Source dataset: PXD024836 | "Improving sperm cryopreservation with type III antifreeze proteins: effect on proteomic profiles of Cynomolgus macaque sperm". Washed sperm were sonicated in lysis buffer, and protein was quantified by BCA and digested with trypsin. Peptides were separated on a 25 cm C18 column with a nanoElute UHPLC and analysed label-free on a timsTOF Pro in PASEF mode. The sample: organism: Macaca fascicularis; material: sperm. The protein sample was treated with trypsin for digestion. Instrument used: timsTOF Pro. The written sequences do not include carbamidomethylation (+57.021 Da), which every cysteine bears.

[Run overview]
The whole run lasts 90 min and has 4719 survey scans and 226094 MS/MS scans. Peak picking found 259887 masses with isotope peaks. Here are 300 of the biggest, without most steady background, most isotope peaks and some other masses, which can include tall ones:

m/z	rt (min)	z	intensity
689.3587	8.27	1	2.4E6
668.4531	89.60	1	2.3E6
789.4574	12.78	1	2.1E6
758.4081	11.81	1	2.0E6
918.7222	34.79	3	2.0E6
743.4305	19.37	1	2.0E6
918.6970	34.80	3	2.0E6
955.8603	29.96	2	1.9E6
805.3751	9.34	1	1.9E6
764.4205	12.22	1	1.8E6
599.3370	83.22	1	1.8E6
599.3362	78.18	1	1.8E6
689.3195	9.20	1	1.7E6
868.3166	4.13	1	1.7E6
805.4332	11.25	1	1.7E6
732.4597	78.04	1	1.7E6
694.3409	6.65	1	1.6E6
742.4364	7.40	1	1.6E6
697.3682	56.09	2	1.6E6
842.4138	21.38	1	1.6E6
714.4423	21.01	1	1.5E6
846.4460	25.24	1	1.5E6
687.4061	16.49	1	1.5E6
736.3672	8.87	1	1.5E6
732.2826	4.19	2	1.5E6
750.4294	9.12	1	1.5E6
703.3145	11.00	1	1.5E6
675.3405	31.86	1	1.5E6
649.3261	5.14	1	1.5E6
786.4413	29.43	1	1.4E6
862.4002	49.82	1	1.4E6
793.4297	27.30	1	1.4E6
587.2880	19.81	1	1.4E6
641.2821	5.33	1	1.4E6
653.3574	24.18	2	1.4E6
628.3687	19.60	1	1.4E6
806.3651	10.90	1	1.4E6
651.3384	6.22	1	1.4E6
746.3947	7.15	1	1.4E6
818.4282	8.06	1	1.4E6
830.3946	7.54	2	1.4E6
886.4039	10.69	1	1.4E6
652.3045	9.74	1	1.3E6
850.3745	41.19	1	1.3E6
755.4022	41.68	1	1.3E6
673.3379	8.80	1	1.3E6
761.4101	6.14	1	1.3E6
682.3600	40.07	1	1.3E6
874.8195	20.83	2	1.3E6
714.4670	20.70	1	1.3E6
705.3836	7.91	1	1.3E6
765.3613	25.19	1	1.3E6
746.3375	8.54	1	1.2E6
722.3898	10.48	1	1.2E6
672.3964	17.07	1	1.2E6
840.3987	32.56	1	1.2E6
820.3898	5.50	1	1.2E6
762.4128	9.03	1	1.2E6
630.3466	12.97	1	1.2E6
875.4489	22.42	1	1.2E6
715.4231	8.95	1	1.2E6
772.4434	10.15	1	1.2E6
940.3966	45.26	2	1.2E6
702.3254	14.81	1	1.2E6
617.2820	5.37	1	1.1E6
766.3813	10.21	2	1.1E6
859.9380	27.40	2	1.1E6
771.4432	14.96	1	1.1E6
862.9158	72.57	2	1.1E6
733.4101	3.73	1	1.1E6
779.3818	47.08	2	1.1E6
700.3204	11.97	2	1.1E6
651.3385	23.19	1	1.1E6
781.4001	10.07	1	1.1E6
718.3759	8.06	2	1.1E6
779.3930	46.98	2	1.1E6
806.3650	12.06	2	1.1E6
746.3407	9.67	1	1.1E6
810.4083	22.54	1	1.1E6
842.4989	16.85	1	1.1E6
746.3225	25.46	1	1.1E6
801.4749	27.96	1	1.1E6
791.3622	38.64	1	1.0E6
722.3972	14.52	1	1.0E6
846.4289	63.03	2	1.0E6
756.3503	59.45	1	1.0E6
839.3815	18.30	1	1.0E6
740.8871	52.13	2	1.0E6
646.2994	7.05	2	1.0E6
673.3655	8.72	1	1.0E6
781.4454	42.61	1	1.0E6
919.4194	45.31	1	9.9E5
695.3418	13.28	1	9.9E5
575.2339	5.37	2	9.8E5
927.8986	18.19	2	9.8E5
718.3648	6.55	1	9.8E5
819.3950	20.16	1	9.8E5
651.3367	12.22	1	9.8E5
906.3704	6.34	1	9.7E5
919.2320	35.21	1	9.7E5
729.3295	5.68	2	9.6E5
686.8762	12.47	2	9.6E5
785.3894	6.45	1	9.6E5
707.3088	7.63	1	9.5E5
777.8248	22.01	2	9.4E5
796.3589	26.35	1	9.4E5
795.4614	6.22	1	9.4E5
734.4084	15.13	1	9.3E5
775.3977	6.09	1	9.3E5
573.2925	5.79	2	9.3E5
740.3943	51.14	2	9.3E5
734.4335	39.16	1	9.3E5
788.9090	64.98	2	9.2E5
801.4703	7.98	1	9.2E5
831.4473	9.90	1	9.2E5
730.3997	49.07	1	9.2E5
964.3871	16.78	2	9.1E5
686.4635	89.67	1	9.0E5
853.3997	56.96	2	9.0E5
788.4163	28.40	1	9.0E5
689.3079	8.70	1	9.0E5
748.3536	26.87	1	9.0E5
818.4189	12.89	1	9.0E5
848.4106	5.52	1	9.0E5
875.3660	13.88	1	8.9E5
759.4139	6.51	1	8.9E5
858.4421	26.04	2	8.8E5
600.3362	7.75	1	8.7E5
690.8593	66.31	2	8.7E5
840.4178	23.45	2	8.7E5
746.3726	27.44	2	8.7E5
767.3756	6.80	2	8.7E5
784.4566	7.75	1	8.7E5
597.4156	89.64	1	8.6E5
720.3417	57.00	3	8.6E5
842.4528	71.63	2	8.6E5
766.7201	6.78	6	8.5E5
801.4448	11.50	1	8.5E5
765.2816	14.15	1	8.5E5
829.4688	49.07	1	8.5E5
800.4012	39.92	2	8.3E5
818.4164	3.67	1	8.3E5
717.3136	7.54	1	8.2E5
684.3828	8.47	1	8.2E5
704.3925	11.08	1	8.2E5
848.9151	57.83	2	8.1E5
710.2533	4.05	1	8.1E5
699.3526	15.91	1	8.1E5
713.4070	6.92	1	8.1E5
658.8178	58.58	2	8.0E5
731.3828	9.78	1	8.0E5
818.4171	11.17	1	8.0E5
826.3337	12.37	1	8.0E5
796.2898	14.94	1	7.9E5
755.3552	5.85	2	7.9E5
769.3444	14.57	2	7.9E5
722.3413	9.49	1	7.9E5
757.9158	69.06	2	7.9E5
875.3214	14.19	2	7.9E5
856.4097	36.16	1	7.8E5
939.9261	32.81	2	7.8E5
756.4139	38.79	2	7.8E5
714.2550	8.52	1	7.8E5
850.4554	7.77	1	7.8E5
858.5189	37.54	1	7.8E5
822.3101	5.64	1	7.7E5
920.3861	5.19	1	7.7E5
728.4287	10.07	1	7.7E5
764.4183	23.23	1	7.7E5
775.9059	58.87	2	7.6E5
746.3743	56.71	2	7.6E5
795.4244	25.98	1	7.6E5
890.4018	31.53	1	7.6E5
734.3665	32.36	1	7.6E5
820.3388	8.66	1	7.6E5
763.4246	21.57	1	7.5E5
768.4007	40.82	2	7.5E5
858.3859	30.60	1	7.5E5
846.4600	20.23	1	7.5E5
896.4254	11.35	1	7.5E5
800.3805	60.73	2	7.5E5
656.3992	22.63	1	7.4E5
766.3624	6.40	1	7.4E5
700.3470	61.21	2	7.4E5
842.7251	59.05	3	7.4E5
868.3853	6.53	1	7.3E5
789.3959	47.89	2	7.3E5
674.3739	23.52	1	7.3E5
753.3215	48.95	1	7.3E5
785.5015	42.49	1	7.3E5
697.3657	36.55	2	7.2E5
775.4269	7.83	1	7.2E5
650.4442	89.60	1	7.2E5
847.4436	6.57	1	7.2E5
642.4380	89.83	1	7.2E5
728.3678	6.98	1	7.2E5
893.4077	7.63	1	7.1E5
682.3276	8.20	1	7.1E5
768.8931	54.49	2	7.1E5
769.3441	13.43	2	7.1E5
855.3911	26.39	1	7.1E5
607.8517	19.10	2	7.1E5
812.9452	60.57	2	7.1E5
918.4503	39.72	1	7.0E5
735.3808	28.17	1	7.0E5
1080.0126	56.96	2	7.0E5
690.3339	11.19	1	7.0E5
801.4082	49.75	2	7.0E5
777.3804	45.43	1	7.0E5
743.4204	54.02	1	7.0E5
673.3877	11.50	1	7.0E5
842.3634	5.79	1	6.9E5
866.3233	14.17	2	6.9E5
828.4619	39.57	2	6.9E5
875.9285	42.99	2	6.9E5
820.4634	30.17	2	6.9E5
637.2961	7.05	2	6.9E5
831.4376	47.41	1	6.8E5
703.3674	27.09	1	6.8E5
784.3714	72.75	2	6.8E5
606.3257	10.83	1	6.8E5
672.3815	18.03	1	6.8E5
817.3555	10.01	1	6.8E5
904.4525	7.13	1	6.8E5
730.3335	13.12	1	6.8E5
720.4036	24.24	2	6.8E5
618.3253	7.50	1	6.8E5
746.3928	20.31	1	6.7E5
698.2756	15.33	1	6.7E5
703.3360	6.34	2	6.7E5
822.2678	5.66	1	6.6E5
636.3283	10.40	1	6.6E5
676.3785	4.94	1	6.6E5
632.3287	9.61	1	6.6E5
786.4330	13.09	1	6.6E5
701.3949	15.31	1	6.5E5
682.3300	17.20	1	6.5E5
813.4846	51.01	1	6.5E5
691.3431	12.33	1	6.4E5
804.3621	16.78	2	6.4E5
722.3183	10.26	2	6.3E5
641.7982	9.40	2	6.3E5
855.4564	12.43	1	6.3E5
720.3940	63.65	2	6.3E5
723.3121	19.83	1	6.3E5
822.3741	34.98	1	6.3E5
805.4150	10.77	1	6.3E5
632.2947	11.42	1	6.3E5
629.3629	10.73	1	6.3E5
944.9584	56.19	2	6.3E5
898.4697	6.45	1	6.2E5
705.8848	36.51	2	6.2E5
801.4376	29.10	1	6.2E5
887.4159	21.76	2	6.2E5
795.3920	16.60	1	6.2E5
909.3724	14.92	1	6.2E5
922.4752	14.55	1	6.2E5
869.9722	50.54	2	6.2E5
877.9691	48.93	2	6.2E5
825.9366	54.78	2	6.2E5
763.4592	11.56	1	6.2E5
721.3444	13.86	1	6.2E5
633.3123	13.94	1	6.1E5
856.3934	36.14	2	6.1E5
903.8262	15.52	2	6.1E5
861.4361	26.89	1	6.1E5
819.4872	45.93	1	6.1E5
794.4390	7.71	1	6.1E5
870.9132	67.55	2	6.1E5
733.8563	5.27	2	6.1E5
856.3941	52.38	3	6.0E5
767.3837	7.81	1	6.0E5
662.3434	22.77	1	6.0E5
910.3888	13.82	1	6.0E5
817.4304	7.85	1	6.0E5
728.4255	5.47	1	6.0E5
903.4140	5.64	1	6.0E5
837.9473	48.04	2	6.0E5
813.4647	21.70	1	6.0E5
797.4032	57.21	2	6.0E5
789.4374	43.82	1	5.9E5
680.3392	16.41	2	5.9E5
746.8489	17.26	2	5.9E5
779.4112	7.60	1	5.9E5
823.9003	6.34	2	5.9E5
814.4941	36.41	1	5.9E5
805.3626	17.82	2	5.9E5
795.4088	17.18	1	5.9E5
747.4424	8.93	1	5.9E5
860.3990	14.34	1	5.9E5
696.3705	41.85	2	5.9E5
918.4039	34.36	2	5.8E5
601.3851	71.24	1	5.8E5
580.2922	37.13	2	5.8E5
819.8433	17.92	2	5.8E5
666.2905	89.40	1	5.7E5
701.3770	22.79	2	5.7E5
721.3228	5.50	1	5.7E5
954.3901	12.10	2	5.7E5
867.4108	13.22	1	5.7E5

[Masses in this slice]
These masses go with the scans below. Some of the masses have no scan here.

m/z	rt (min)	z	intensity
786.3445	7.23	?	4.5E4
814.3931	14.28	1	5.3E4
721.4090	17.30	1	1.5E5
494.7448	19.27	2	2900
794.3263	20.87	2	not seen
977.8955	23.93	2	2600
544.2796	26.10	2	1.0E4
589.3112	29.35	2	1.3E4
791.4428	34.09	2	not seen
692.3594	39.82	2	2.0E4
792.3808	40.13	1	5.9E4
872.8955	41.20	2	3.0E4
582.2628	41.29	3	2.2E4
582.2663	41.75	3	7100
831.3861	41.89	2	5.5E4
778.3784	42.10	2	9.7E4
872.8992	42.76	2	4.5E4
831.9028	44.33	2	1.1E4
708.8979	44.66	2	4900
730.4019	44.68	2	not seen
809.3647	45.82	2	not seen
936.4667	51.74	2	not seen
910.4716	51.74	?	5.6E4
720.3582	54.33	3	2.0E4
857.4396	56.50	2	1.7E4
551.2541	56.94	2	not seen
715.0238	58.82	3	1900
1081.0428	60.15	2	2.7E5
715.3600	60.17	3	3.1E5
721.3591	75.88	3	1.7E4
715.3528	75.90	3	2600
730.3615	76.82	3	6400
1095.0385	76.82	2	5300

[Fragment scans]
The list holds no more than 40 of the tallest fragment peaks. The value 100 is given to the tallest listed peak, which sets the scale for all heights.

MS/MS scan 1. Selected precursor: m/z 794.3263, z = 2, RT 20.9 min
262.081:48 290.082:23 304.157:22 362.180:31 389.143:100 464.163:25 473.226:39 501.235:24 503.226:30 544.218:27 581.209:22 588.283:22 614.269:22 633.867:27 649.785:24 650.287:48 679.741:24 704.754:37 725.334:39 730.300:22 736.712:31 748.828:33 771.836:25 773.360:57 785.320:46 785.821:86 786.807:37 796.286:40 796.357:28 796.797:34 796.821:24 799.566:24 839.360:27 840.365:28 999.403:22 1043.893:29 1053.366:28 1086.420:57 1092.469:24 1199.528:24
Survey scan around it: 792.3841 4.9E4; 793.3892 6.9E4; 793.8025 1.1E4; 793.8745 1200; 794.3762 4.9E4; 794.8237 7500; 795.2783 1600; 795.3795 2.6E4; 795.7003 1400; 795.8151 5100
Labelled peaks: 262.081 a2+, 290.082 b2+, 389.143 b3+, 649.785 y12++, 785.320 precursor-H2O++, 785.821 precursor-NH3++, 839.360 y8+, 840.365 y8+ M+1, 999.403 y9+, 1086.420 y10+, 1199.528 y11+
Assignment: CEVLSCDHNGGSPR
Conf.: 75%
Could also be: anything else 25%

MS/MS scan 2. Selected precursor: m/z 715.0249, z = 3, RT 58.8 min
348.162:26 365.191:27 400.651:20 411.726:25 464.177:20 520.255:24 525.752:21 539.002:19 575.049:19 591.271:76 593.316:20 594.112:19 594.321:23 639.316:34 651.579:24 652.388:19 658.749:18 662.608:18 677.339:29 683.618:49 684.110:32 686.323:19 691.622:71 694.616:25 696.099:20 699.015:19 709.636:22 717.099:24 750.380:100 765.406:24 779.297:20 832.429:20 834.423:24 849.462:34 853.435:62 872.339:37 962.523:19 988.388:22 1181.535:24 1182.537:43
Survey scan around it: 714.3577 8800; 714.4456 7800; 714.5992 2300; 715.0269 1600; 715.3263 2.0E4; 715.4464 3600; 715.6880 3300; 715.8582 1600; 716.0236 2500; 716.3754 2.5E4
Labelled peaks: 348.162 b3-NH3+, 365.191 b3+, 525.752 y10++, 591.271 y11++, 639.316 y18+++, 750.380 b7+, 765.406 y7+, 832.429 b8-NH3+, 834.423 y8+, 962.523 b9+, 1181.535 y11+
Assignment: NLHNITGVLMTDS(-h2o)DFVSAVK
Conf.: 30%
Could also be: anything else 70%

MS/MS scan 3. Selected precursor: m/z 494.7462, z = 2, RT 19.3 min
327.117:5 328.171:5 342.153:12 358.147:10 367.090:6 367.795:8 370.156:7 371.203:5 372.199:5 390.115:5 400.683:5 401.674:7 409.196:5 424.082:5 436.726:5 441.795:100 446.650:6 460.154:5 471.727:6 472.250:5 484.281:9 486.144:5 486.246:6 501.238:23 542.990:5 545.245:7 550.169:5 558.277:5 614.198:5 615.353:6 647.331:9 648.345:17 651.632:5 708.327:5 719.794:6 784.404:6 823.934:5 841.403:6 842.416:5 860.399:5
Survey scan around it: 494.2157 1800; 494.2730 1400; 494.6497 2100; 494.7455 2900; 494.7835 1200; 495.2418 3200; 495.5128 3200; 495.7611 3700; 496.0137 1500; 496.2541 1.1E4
Labelled peaks: 342.153 b3+, 371.203 y3+, 484.281 y4+, 486.246 precursor-NH3++, 784.404 y6+
Assignment: FGHYISHK
Conf.: 70%
Could also be: anything else 30%

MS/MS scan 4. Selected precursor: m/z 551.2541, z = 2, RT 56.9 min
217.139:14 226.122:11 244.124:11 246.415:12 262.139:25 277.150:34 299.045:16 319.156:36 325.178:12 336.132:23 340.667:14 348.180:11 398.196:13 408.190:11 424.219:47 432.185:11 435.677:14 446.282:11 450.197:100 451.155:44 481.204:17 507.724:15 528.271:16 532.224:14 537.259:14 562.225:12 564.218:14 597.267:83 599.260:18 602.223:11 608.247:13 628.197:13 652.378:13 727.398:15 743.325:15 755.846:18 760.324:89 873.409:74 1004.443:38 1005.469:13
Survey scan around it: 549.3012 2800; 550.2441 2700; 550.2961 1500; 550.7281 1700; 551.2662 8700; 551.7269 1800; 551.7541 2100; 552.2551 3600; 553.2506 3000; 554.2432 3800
Labelled peaks: 244.124 y2-H2O+, 262.139 y2+, 277.150 LY internal, 319.156 y3+, 336.132 FMG internal, 408.190 MLY internal, 424.219 LYF internal, 432.185 y4-H2O+, 450.197 y4+, 597.267 y5+, 760.324 y6+, 873.409 y7+, 1004.443 y8+
Assignment: PMLYFMGDK
Conf.: 99%

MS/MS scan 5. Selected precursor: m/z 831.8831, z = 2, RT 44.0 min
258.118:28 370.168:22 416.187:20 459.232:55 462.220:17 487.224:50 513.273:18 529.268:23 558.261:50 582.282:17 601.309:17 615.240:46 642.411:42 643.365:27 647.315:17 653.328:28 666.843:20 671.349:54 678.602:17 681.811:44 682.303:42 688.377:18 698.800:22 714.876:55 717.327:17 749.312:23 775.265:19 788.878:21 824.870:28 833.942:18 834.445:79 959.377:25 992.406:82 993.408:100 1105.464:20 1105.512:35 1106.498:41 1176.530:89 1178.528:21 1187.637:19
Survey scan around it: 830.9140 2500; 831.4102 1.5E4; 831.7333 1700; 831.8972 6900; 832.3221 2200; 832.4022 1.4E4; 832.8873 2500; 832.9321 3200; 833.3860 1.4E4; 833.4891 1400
Labelled peaks: 416.187 SAAW internal, 459.232 a5+, 462.220 y4+, 487.224 b5+, 558.261 b6+, 615.240 PCIEN(deam) internal, 653.328 b7-H2O+, 671.349 b7+, 681.811 y11++, 717.327 y12++, 992.406 y8+, 993.408 y8+ M+1, 1105.512 y9+, 1176.530 y10+
Assignment: ASAAWALCPCIEN(deam)AK
Conf.: 60%
Could also be: anything else 40%

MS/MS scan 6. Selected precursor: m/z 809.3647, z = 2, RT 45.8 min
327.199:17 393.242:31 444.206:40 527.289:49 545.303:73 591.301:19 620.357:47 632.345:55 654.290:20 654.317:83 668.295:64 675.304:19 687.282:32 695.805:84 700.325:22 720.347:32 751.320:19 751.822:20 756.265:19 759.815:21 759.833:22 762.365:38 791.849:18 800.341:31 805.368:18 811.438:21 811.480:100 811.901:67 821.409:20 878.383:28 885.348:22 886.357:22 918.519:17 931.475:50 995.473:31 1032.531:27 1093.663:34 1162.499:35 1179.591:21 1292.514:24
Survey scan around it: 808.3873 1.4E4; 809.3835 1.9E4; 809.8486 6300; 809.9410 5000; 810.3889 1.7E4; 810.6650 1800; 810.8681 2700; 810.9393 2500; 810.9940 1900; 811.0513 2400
Labelled peaks: 327.199 b3+, 393.242 y3+, 668.295 y5+, 687.282 y11-NH3++, 695.805 y11++, 751.320 y12-NH3++, 751.822 y12-NH3++ M+1, 759.833 y12++, 805.368 y6+, 1162.499 y9+
Assignment: VQVENENHCDFVK
Conf.: 99%

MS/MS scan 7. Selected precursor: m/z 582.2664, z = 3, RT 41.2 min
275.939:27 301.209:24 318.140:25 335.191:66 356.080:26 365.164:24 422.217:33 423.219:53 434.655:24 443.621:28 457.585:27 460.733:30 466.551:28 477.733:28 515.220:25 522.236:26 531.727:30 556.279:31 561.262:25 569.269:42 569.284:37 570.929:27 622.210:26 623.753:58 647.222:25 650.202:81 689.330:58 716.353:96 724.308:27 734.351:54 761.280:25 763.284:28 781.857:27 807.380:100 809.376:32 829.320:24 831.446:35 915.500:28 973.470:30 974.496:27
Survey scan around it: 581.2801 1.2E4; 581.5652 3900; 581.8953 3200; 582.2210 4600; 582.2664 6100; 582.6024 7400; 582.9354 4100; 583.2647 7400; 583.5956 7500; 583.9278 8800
Labelled peaks: 335.191 y3+, 422.217 y4+, 515.220 b9++, 569.284 y5+, 716.353 y6+, 807.380 y14++, 829.320 b7+, 973.470 y9+
Assignment: MM(ox)DLQHGSLFFSTSK
Conf.: 65%
Could also be: M(ox)MDLQHGSLFFSTSK 20%; anything else 15%
The doubt is over which residue is modified.

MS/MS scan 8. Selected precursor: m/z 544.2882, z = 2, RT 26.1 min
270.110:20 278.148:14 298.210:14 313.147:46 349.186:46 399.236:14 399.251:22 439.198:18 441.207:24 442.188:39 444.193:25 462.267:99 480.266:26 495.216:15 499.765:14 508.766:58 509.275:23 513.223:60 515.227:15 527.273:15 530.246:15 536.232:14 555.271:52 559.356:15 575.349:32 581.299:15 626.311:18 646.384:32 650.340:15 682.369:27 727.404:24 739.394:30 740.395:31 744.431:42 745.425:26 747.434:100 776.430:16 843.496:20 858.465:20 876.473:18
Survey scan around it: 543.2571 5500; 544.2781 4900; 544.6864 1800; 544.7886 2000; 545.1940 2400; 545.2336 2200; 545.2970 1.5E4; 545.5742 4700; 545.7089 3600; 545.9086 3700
Labelled peaks: 278.148 y2+, 298.210 AIL internal, 349.186 y3+, 442.188 b5+, 462.267 y4+, 480.266 y9++, 495.216 b6-H2O+, 499.765 y10-H2O++, 508.766 y10++, 513.223 b6+, 575.349 y5+, 626.311 b7+, 646.384 y6+, 739.394 b8+, 747.434 y7+, 858.465 y8-H2O+, 876.473 y8+
Assignment: AGT(-h2o)ETAILAMK
Conf.: 85%
Could also be: anything else 15%

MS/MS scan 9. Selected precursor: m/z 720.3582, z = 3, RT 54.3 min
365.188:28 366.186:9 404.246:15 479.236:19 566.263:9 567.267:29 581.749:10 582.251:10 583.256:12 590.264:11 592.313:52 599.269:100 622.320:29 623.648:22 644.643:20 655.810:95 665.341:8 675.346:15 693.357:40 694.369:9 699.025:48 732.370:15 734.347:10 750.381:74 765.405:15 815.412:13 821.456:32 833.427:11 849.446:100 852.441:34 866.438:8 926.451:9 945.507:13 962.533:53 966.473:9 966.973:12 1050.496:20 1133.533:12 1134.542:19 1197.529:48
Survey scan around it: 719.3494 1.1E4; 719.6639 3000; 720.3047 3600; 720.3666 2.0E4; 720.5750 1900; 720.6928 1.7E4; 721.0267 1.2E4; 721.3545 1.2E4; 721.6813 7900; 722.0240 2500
Labelled peaks: 365.188 b3+, 404.246 y4+, 479.236 b4+, 567.267 y11-CH4SO++, 590.264 y11-H2O++, 592.313 b5+, 599.269 y11++, 655.810 y12++, 675.346 b6-H2O+, 693.357 b6+, 699.025 precursor-CH4SO+++, 732.370 b7-H2O+, 750.381 b7+, 765.405 y7+, 821.456 a8+, 849.446 b8+, 852.441 y8+, 945.507 b9-NH3+, 962.533 b9+, 966.473 y18++, 966.973 y18++ M+1, 1050.496 y10+, 1133.533 y11-CH4SO+, 1197.529 y11+
Assignment: NLHNITGVLM(ox)T(-h2o)DSDFVSAVK
Conf.: 55%
Could also be: NLHNITGVLM(ox)TD(-h2o)SDFVSAVK 35%
The doubt is over which residue is modified.

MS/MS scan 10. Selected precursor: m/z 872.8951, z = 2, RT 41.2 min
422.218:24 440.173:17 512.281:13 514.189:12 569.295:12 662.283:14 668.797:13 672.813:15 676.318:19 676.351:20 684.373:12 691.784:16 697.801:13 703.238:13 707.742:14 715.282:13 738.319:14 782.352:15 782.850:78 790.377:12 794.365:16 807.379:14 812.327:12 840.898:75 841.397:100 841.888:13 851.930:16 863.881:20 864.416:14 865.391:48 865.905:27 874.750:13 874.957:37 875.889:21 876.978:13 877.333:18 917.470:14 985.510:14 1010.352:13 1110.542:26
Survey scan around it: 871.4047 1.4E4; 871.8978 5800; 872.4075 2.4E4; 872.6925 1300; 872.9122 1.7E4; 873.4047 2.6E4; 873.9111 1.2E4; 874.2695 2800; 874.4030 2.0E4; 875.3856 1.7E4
Labelled peaks: 422.218 y4+, 569.295 y5+, 662.283 b11++, 676.351 y12++, 807.379 y14++, 840.898 precursor-CH4SO++, 841.397 precursor-CH4SO++ M+1, 863.881 precursor-H2O++, 1110.542 y10+
Assignment: MM(ox)DLQHGSLFFSTSK
Conf.: 30%
Could also be: M(ox)MDLQHGSLFFSTSK 25%; anything else 45%
The doubt is over which residue is modified.

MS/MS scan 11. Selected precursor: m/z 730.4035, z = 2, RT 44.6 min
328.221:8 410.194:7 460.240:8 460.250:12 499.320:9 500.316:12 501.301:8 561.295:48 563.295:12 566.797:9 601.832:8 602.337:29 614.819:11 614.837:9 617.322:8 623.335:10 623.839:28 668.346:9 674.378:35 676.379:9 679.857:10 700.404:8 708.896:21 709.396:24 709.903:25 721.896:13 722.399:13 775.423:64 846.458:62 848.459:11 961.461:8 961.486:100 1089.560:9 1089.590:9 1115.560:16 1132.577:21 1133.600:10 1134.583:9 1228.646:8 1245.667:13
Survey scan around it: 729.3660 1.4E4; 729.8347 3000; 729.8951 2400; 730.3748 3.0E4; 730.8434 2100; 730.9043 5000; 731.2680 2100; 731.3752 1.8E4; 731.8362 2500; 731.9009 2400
Labelled peaks: 328.221 b3+, 460.250 y4+, 499.320 b4+, 561.295 y5+, 566.797 y10++, 614.819 y11-NH3++, 623.335 y11++, 674.378 y6+, 721.896 precursor-NH3++, 722.399 precursor-NH3++ M+1, 775.423 y7+, 846.458 y8+, 961.486 y9+, 1115.560 y10-NH3+, 1132.577 y10+, 1228.646 y11-NH3+, 1245.667 y11+
Assignment: TILK(carb)DATLTGLDR
Conf.: 90%

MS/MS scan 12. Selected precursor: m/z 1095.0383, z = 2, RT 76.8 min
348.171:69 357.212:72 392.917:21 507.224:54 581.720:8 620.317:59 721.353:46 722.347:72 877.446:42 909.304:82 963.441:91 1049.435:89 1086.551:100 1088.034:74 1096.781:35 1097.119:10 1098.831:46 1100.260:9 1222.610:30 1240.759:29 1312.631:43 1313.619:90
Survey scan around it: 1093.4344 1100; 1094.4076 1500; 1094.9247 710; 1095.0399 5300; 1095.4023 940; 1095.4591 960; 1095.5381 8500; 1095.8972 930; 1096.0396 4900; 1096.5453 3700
Labelled peaks: 507.224 b4+, 721.353 b6+, 877.446 b8+, 963.441 b18-H2O++, 1222.610 b11+, 1312.631 y12+
Assignment: (fo)-NLHNITGVLMTDSDFVSAVK
Conf.: 30%
Could also be: anything else 70%

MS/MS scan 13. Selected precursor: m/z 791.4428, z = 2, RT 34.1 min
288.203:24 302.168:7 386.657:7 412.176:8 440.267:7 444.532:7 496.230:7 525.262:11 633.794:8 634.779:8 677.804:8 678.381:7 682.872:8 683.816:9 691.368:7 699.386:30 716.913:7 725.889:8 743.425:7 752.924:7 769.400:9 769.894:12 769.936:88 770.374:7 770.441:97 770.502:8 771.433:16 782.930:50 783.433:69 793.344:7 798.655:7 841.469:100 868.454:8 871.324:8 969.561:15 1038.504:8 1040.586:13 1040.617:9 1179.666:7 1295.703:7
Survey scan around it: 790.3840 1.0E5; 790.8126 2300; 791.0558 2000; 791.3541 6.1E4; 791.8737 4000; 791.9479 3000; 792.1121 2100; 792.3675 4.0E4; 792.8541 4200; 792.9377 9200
Labelled peaks: 288.203 y2+, 525.262 b5-NH3+, 699.386 y12++, 782.930 precursor-NH3++, 783.433 precursor-NH3++ M+1, 841.469 y7+, 969.561 y8+, 1040.617 y9+, 1179.666 b11+
Assignment: ALGEK(carb)AKPVLEDLR
Conf.: 40%
Could also be: anything else 60%

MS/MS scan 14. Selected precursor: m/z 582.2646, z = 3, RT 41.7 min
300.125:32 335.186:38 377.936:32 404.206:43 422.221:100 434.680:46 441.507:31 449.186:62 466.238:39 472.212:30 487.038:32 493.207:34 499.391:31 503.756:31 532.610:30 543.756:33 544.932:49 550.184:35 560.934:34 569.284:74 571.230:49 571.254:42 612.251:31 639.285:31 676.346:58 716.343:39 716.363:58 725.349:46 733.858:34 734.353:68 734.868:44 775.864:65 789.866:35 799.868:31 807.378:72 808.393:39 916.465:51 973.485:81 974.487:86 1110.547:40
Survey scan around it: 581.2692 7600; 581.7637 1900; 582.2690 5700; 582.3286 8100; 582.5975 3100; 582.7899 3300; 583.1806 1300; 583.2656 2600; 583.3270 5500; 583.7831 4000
Labelled peaks: 335.186 y3+, 404.206 y4-H2O+, 422.221 y4+, 560.934 precursor-CH4SO+++, 569.284 y5+, 676.346 y12++, 716.363 y6+, 725.349 y13-NH3++, 733.858 y13++, 807.378 y14++, 916.465 y8+, 973.485 y9+, 974.487 y9+ M+1, 1110.547 y10+
Assignment: MM(ox)DLQHGSLFFSTSK
Conf.: 75%
Could also be: M(ox)MDLQHGSLFFSTSK 25%
The doubt is over which residue is modified.

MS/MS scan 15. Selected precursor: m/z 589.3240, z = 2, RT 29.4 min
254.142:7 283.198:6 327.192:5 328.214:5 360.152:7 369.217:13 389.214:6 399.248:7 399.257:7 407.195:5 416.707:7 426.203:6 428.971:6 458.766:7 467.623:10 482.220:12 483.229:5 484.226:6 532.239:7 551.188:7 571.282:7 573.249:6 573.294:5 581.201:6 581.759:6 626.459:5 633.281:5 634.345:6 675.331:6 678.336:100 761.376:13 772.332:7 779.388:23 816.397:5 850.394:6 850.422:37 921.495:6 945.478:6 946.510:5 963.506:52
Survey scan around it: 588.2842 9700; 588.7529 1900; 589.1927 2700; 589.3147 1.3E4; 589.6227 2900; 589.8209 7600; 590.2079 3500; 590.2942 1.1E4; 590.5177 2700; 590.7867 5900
Labelled peaks: 399.257 b4+, 416.707 y8-H2O++, 482.220 y4+, 532.239 PVGYD internal, 678.336 y6+, 761.376 y7-H2O+, 779.388 y7+, 850.422 y8+, 963.506 y9+
Assignment: TLIATPVGYDK
Conf.: 99%

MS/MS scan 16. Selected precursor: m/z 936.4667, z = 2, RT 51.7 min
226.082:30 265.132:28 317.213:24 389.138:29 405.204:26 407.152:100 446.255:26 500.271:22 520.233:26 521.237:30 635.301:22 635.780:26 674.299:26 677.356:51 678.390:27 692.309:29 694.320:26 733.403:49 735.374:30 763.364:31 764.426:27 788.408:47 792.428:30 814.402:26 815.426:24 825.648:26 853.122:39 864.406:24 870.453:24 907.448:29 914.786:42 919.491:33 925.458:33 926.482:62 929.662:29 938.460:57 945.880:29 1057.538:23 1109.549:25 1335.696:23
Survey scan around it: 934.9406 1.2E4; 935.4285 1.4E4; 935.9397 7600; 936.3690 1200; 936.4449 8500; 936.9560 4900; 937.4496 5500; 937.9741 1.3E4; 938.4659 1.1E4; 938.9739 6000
Labelled peaks: 226.082 b2-H2O+, 317.213 y3+, 389.138 b3-H2O+, 407.152 b3+, 446.255 y4+, 520.233 b4+, 674.299 b6-H2O+, 692.309 b6+, 733.403 y14++, 763.364 b7+, 788.408 y7+, 870.453 y16-NH3++, 907.448 y8-H2O+, 925.458 y8+, 1335.696 y13-NH3+
Assignment: DQYLTAAAIHNLDEAVK
Conf.: 60%
Could also be: DQYLTAAALHNLDEAVK 25%; anything else 15%
Mass alone cannot separate the I and L versions.

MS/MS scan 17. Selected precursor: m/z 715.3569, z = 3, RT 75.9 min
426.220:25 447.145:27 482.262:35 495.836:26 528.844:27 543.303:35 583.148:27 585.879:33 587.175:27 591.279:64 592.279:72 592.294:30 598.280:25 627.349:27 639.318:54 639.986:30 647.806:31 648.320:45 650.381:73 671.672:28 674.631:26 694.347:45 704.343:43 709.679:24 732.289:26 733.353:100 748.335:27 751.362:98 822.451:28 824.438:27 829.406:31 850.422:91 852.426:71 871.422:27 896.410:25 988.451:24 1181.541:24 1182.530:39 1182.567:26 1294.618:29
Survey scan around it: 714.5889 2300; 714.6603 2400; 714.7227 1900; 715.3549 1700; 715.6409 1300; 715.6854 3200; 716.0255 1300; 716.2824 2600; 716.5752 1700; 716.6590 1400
Labelled peaks: none
Assignment: unidentified

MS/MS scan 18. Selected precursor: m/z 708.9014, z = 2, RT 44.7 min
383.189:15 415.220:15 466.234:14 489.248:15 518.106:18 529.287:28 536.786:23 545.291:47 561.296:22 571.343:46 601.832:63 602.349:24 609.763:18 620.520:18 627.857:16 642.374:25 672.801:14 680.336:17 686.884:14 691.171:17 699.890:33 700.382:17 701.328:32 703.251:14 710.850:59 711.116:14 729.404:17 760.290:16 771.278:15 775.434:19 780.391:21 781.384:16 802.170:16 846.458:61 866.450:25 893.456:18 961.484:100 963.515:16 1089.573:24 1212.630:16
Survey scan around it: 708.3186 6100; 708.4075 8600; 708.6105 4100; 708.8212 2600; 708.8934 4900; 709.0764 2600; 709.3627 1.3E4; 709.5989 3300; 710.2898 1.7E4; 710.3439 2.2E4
Relative to scan 11, this peptide measures about 43.00 Da lighter. Shared peaks include scan 11's y5+, y7+, y8+ and y9+. Moved by the same mass, divided by the ion's charge: scan 11's y10+ to 1089.573, y10++ to 545.291, y11++ to 601.832.
Labelled peaks: 415.220 y8-NH3++, 536.786 y10-NH3++, 545.291 y10++, 561.296 y5+, 571.343 b5+, 601.832 y11++, 642.374 b6+, 699.890 precursor-H2O++, 700.382 precursor-NH3++, 775.434 y7+, 846.458 y8+, 961.484 y9+, 1089.573 y10+
Assignment: TILKDATLTGLDR
Conf.: 99%

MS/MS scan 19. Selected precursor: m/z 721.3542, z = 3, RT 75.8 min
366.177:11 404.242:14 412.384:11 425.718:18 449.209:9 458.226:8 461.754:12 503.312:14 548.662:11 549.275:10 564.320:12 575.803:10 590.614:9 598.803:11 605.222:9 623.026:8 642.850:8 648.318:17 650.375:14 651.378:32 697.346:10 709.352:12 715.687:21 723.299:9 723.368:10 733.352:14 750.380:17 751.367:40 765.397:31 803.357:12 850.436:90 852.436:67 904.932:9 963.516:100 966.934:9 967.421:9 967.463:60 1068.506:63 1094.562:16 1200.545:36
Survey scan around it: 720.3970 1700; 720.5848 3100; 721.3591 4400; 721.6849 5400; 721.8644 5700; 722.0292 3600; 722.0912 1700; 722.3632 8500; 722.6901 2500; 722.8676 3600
Labelled peaks: 366.177 b3+, 404.242 y4+, 425.718 b8++, 503.312 y5+, 648.318 y12-NH3++, 650.375 y6+, 697.346 y13-H2O++, 715.687 precursor-NH3+++, 723.368 a7+, 733.352 b7-H2O+, 751.367 b7+, 765.397 y7+, 850.436 b8+, 852.436 y8+, 963.516 b9+, 967.463 y9+, 1068.506 y10+, 1094.562 b10+
Assignment: N(deam)LHNITGVLMTDSDFVSAVK
Conf.: 75%
Could also be: NLHN(deam)ITGVLMTDSDFVSAVK 10%; anything else 15%
The doubt is over which residue is modified.

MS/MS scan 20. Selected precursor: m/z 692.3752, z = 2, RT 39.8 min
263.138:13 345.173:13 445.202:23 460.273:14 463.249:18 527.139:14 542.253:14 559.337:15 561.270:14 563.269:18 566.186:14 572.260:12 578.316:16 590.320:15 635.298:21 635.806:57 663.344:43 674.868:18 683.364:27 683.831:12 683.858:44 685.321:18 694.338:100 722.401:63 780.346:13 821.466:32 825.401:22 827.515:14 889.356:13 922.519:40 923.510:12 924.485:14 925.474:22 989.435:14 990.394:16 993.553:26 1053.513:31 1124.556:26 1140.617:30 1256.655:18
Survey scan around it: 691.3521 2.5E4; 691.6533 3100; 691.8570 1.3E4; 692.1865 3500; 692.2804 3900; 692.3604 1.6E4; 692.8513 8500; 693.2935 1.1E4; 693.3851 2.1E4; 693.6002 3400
Labelled peaks: 263.138 VY internal, 445.202 b4-NH3+, 460.273 y4+, 463.249 TVYV internal, 559.337 y5+, 563.269 b5+, 683.364 precursor-H2O++, 683.858 precursor-NH3++, 722.401 y6+, 821.466 y7+, 825.401 b7+, 922.519 y8+, 924.485 b8+, 993.553 y9+, 1053.513 b9+, 1124.556 b10+, 1140.617 y10+
Assignment: KDFATVYVEAIK
Conf.: 99%

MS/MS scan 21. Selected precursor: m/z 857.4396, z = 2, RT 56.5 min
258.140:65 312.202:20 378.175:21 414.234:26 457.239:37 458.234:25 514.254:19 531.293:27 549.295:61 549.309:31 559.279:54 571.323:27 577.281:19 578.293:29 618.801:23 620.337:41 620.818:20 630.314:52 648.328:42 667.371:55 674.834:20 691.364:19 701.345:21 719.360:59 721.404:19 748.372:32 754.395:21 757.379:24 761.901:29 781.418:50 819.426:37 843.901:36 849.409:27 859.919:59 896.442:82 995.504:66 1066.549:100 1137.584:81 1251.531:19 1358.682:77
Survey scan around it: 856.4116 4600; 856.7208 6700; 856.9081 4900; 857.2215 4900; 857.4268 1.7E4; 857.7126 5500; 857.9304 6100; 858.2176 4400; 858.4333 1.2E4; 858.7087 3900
Labelled peaks: 258.140 b3+, 414.234 b5+, 457.239 y3+, 549.295 a6+, 559.279 b6-H2O+, 577.281 b6+, 620.337 a7+, 630.314 b7-H2O+, 648.328 b7+, 667.371 y5+, 701.345 b8-H2O+, 719.360 b8+, 748.372 y14-H2O++, 757.379 y14++, 781.418 y6+, 896.442 y7+, 995.504 y8+, 1066.549 y9+, 1137.584 y10+
Assignment: SLGVGYAAVDNPIFYK
Conf.: 99%

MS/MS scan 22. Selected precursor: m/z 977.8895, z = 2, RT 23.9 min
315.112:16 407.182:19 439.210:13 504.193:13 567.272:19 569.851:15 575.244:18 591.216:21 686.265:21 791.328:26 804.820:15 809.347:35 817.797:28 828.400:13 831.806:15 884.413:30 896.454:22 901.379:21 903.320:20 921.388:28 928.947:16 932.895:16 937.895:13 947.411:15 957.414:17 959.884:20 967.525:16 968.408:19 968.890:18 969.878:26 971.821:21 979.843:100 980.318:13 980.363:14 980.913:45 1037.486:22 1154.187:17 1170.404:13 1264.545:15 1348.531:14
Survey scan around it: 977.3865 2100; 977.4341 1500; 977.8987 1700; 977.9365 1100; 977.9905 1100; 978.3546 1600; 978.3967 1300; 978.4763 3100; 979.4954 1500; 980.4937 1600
Labelled peaks: 315.112 b3+, 439.210 y3+, 567.272 y4+, 968.890 precursor-H2O++, 1037.486 y9-CH4SO+, 1264.545 y10+
Assignment: CPGSTMGYM(ox)AQSTQYEK
Conf.: 40%
Could also be: CPGSTM(ox)GYMAQSTQYEK 5%; anything else 55%
The doubt is over which residue is modified.

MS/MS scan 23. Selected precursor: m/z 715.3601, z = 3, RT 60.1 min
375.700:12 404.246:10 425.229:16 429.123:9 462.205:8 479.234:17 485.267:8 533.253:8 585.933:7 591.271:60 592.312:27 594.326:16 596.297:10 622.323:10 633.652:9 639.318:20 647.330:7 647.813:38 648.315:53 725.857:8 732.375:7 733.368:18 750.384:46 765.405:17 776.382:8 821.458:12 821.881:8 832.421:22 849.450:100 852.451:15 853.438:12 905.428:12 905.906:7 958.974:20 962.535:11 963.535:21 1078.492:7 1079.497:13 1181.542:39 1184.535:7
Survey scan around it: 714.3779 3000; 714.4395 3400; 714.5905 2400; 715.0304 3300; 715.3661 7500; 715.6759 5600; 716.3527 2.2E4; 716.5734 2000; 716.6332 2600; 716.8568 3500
Labelled peaks: none
Assignment: unassigned

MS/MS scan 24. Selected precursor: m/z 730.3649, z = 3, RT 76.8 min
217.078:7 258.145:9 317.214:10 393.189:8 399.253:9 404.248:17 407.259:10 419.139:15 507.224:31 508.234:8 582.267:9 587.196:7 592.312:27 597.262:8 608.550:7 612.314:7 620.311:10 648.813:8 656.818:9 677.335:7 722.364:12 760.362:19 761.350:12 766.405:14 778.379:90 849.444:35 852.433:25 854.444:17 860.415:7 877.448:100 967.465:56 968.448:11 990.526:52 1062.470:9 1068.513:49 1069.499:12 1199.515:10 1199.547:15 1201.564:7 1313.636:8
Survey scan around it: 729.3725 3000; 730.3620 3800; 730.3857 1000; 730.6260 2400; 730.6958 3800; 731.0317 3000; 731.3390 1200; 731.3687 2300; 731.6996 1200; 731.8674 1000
Labelled peaks: 217.078 TD internal, 258.145 TGV internal, 317.214 y3+, 393.189 b3+, 404.248 y4+, 419.139 TDSD internal, 507.224 b4+, 592.312 a5+, 620.311 b5+, 656.818 y12++, 760.362 b7-H2O+, 761.350 b7-NH3+, 778.379 b7+, 852.433 y8+, 860.415 b8-NH3+, 877.448 b8+, 967.465 y9+, 990.526 b9+, 1068.513 y10+, 1199.547 y11+
Assignment: (fo)-NLHNITGVLMTDSDFVSAVK
Conf.: 80%
Could also be: anything else 20%

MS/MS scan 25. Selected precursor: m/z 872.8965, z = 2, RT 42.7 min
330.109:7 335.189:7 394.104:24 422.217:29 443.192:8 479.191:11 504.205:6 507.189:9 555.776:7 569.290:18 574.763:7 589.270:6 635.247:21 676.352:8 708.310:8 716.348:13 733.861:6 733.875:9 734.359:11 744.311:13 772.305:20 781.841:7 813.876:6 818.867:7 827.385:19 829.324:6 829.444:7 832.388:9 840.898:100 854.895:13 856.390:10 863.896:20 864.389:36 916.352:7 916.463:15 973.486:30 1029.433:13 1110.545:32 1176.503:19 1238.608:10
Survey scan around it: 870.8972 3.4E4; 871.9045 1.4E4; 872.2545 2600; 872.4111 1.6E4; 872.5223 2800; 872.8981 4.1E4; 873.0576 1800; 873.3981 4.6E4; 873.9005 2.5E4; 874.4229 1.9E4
Labelled peaks: 330.109 b3-CH4SO+, 335.189 y3+, 394.104 b3+, 422.217 y4+, 443.192 b4-CH4SO+, 479.191 a4+, 504.205 M(ox)DLQ internal, 507.189 b4+, 555.776 y10++, 569.290 y5+, 635.247 b5+, 676.352 y12++, 708.310 b6-CH4SO+, 716.348 y6+, 733.861 y13++, 744.311 a6+, 772.305 b6+, 829.324 b7+, 829.444 y7+, 840.898 precursor-CH4SO++, 863.896 precursor-H2O++, 864.389 precursor-NH3++, 916.352 b8+, 916.463 y8+, 973.486 y9+, 1029.433 b9+, 1110.545 y10+, 1176.503 b10+, 1238.608 y11+
Assignment: MM(ox)DLQHGSLFFSTSK
Conf.: 70%
Could also be: M(ox)MDLQHGSLFFSTSK 30%
The doubt is over which residue is modified.

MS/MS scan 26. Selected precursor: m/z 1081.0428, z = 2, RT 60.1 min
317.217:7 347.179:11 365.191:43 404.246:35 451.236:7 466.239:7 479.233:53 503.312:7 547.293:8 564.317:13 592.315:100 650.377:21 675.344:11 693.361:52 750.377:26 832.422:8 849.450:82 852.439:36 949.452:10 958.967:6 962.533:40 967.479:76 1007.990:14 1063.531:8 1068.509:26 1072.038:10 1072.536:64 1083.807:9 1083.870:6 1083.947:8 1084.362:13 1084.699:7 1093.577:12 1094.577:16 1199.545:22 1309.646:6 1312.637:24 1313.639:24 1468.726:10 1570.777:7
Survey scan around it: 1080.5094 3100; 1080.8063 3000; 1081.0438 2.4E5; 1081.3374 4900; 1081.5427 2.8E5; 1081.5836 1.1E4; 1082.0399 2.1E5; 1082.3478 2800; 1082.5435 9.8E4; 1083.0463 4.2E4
Labelled peaks: 317.217 y3+, 347.179 b3-H2O+, 365.191 b3+, 404.246 y4+, 451.236 a4+, 466.239 HNIT internal, 479.233 b4+, 503.312 y5+, 547.293 b10++, 564.317 a5+, 592.315 b5+, 650.377 y6+, 675.344 b6-H2O+, 693.361 b6+, 750.377 b7+, 832.422 b8-NH3+, 849.450 b8+, 852.439 y8+, 949.452 y9-H2O+, 958.967 y18-NH3++, 962.533 b9+, 967.479 y9+, 1007.990 b19++, 1068.509 y10+, 1072.038 precursor-H2O++, 1072.536 precursor-NH3++, 1093.577 b10+, 1094.577 b10+ M+1, 1199.545 y11+, 1309.646 b12+, 1312.637 y12+, 1313.639 y12+ M+1, 1468.726 y14+
Assignment: NLHNITGVLMTDSDFVSAVK
Conf.: 99%

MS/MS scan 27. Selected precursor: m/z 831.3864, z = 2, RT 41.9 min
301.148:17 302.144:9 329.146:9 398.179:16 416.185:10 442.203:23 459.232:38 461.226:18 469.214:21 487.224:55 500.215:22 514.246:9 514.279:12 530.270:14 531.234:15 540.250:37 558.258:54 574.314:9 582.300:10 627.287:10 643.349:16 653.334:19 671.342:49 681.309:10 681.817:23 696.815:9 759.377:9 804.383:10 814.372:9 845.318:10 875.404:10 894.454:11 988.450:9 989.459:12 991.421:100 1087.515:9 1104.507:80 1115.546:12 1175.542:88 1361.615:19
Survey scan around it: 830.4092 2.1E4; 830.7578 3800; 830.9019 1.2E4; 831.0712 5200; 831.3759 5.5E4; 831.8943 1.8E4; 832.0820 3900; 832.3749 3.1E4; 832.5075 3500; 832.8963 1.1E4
Labelled peaks: 301.148 b4+, 416.185 SAAW internal, 442.203 ALCP internal, 459.232 a5+, 461.226 y4+, 469.214 b5-H2O+, 487.224 b5+, 500.215 PCIE internal, 531.234 WALC internal, 540.250 b6-H2O+, 558.258 b6+, 574.314 y5+, 643.349 a7+, 653.334 b7-H2O+, 671.342 b7+, 681.309 y11++, 814.372 y7-NH3+, 991.421 y8+, 1104.507 y9+, 1175.542 y10+, 1361.615 y11+
Assignment: ASAAWALCPCIENAK
Conf.: 90%

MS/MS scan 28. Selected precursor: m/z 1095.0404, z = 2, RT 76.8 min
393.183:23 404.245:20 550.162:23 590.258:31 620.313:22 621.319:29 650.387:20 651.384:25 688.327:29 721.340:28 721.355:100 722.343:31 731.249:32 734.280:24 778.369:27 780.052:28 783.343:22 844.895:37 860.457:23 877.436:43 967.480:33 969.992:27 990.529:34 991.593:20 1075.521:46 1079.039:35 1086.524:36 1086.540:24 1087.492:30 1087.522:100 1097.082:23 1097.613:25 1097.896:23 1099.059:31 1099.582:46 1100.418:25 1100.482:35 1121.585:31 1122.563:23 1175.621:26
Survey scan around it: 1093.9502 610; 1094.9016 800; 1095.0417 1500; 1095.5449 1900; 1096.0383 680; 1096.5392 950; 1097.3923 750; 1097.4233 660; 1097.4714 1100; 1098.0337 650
Labelled peaks: 393.183 b3+, 404.245 y4+, 620.313 b5+, 650.387 y6+, 721.355 b6+, 778.369 b7+, 877.436 b8+, 967.480 y9+, 990.529 b9+, 1086.540 precursor-NH3++, 1121.585 b10+
Assignment: (fo)-NLHNITGVLMTDSDFVSAVK
Conf.: 30%
Could also be: anything else 70%

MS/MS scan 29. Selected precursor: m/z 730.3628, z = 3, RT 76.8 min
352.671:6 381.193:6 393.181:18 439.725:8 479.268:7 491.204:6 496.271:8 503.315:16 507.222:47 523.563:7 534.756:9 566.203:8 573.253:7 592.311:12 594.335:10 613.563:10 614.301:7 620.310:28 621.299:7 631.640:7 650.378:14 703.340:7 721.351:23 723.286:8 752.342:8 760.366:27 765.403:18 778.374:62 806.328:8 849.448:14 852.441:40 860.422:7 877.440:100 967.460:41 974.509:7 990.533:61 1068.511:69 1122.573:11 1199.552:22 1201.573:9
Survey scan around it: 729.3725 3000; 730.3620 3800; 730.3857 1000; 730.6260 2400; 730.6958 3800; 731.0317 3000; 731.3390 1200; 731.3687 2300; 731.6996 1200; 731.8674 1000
Relative to scan 26, this peptide measures about 28.00 Da heavier. Recurring here: scan 26's y5+, y6+, y8+, y9+, y10+ and y11+. Shifted by that mass: scan 26's b3+ to 393.181, b4+ to 507.222, b5+ to 620.310, b6+ to 721.351, b7+ to 778.374.
Labelled peaks: 352.671 b6-NH3++, 393.181 b3+, 503.315 y5+, 507.222 b4+, 534.756 y10++, 592.311 a5+, 620.310 b5+, 650.378 y6+, 703.340 b6-H2O+, 721.351 b6+, 760.366 b7-H2O+, 765.403 y7+, 778.374 b7+, 849.448 a8+, 852.441 y8+, 860.422 b8-NH3+, 877.440 b8+, 967.460 y9+, 990.533 b9+, 1068.511 y10+, 1199.552 y11+
Assignment: (fo)-NLHNITGVLMTDSDFVSAVK
Conf.: 90%

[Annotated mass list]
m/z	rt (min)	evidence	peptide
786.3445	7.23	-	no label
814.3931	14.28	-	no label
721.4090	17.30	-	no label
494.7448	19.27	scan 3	FGHYISHK (uncertain)
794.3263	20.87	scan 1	CEVLSCDHNGGSPR (uncertain)
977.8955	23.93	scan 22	CPGSTMGYM(ox)AQSTQYEK (only a guess)
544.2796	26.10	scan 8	AGT(-h2o)ETAILAMK
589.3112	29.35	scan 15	TLIATPVGYDK
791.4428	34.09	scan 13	ALGEK(carb)AKPVLEDLR (only a guess)
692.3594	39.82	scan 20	KDFATVYVEAIK
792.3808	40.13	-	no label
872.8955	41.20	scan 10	MM(ox)DLQHGSLFFSTSK (only a guess)
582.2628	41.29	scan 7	MM(ox)DLQHGSLFFSTSK (site uncertain)
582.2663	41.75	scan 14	MM(ox)DLQHGSLFFSTSK (site uncertain)
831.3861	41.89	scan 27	ASAAWALCPCIENAK
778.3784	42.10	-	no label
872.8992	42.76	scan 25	MM(ox)DLQHGSLFFSTSK (site uncertain)
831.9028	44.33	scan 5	ASAAWALCPCIEN(deam)AK (uncertain)
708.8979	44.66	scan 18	TILKDATLTGLDR
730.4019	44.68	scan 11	TILK(carb)DATLTGLDR
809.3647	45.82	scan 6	VQVENENHCDFVK
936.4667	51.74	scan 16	DQYLTAAAIHNLDEAVK (I or L uncertain)
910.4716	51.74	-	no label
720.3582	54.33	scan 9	NLHNITGVLM(ox)T(-h2o)DSDFVSAVK (site uncertain)
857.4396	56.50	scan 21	SLGVGYAAVDNPIFYK
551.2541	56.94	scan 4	PMLYFMGDK
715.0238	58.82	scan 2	NLHNITGVLMTDS(-h2o)DFVSAVK (only a guess)
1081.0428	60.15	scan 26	NLHNITGVLMTDSDFVSAVK
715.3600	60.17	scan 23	no label
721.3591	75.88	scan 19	N(deam)LHNITGVLMTDSDFVSAVK (site uncertain)
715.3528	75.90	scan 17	no label
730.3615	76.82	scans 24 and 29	(fo)-NLHNITGVLMTDSDFVSAVK
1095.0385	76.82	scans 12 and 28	(fo)-NLHNITGVLMTDSDFVSAVK (only a guess)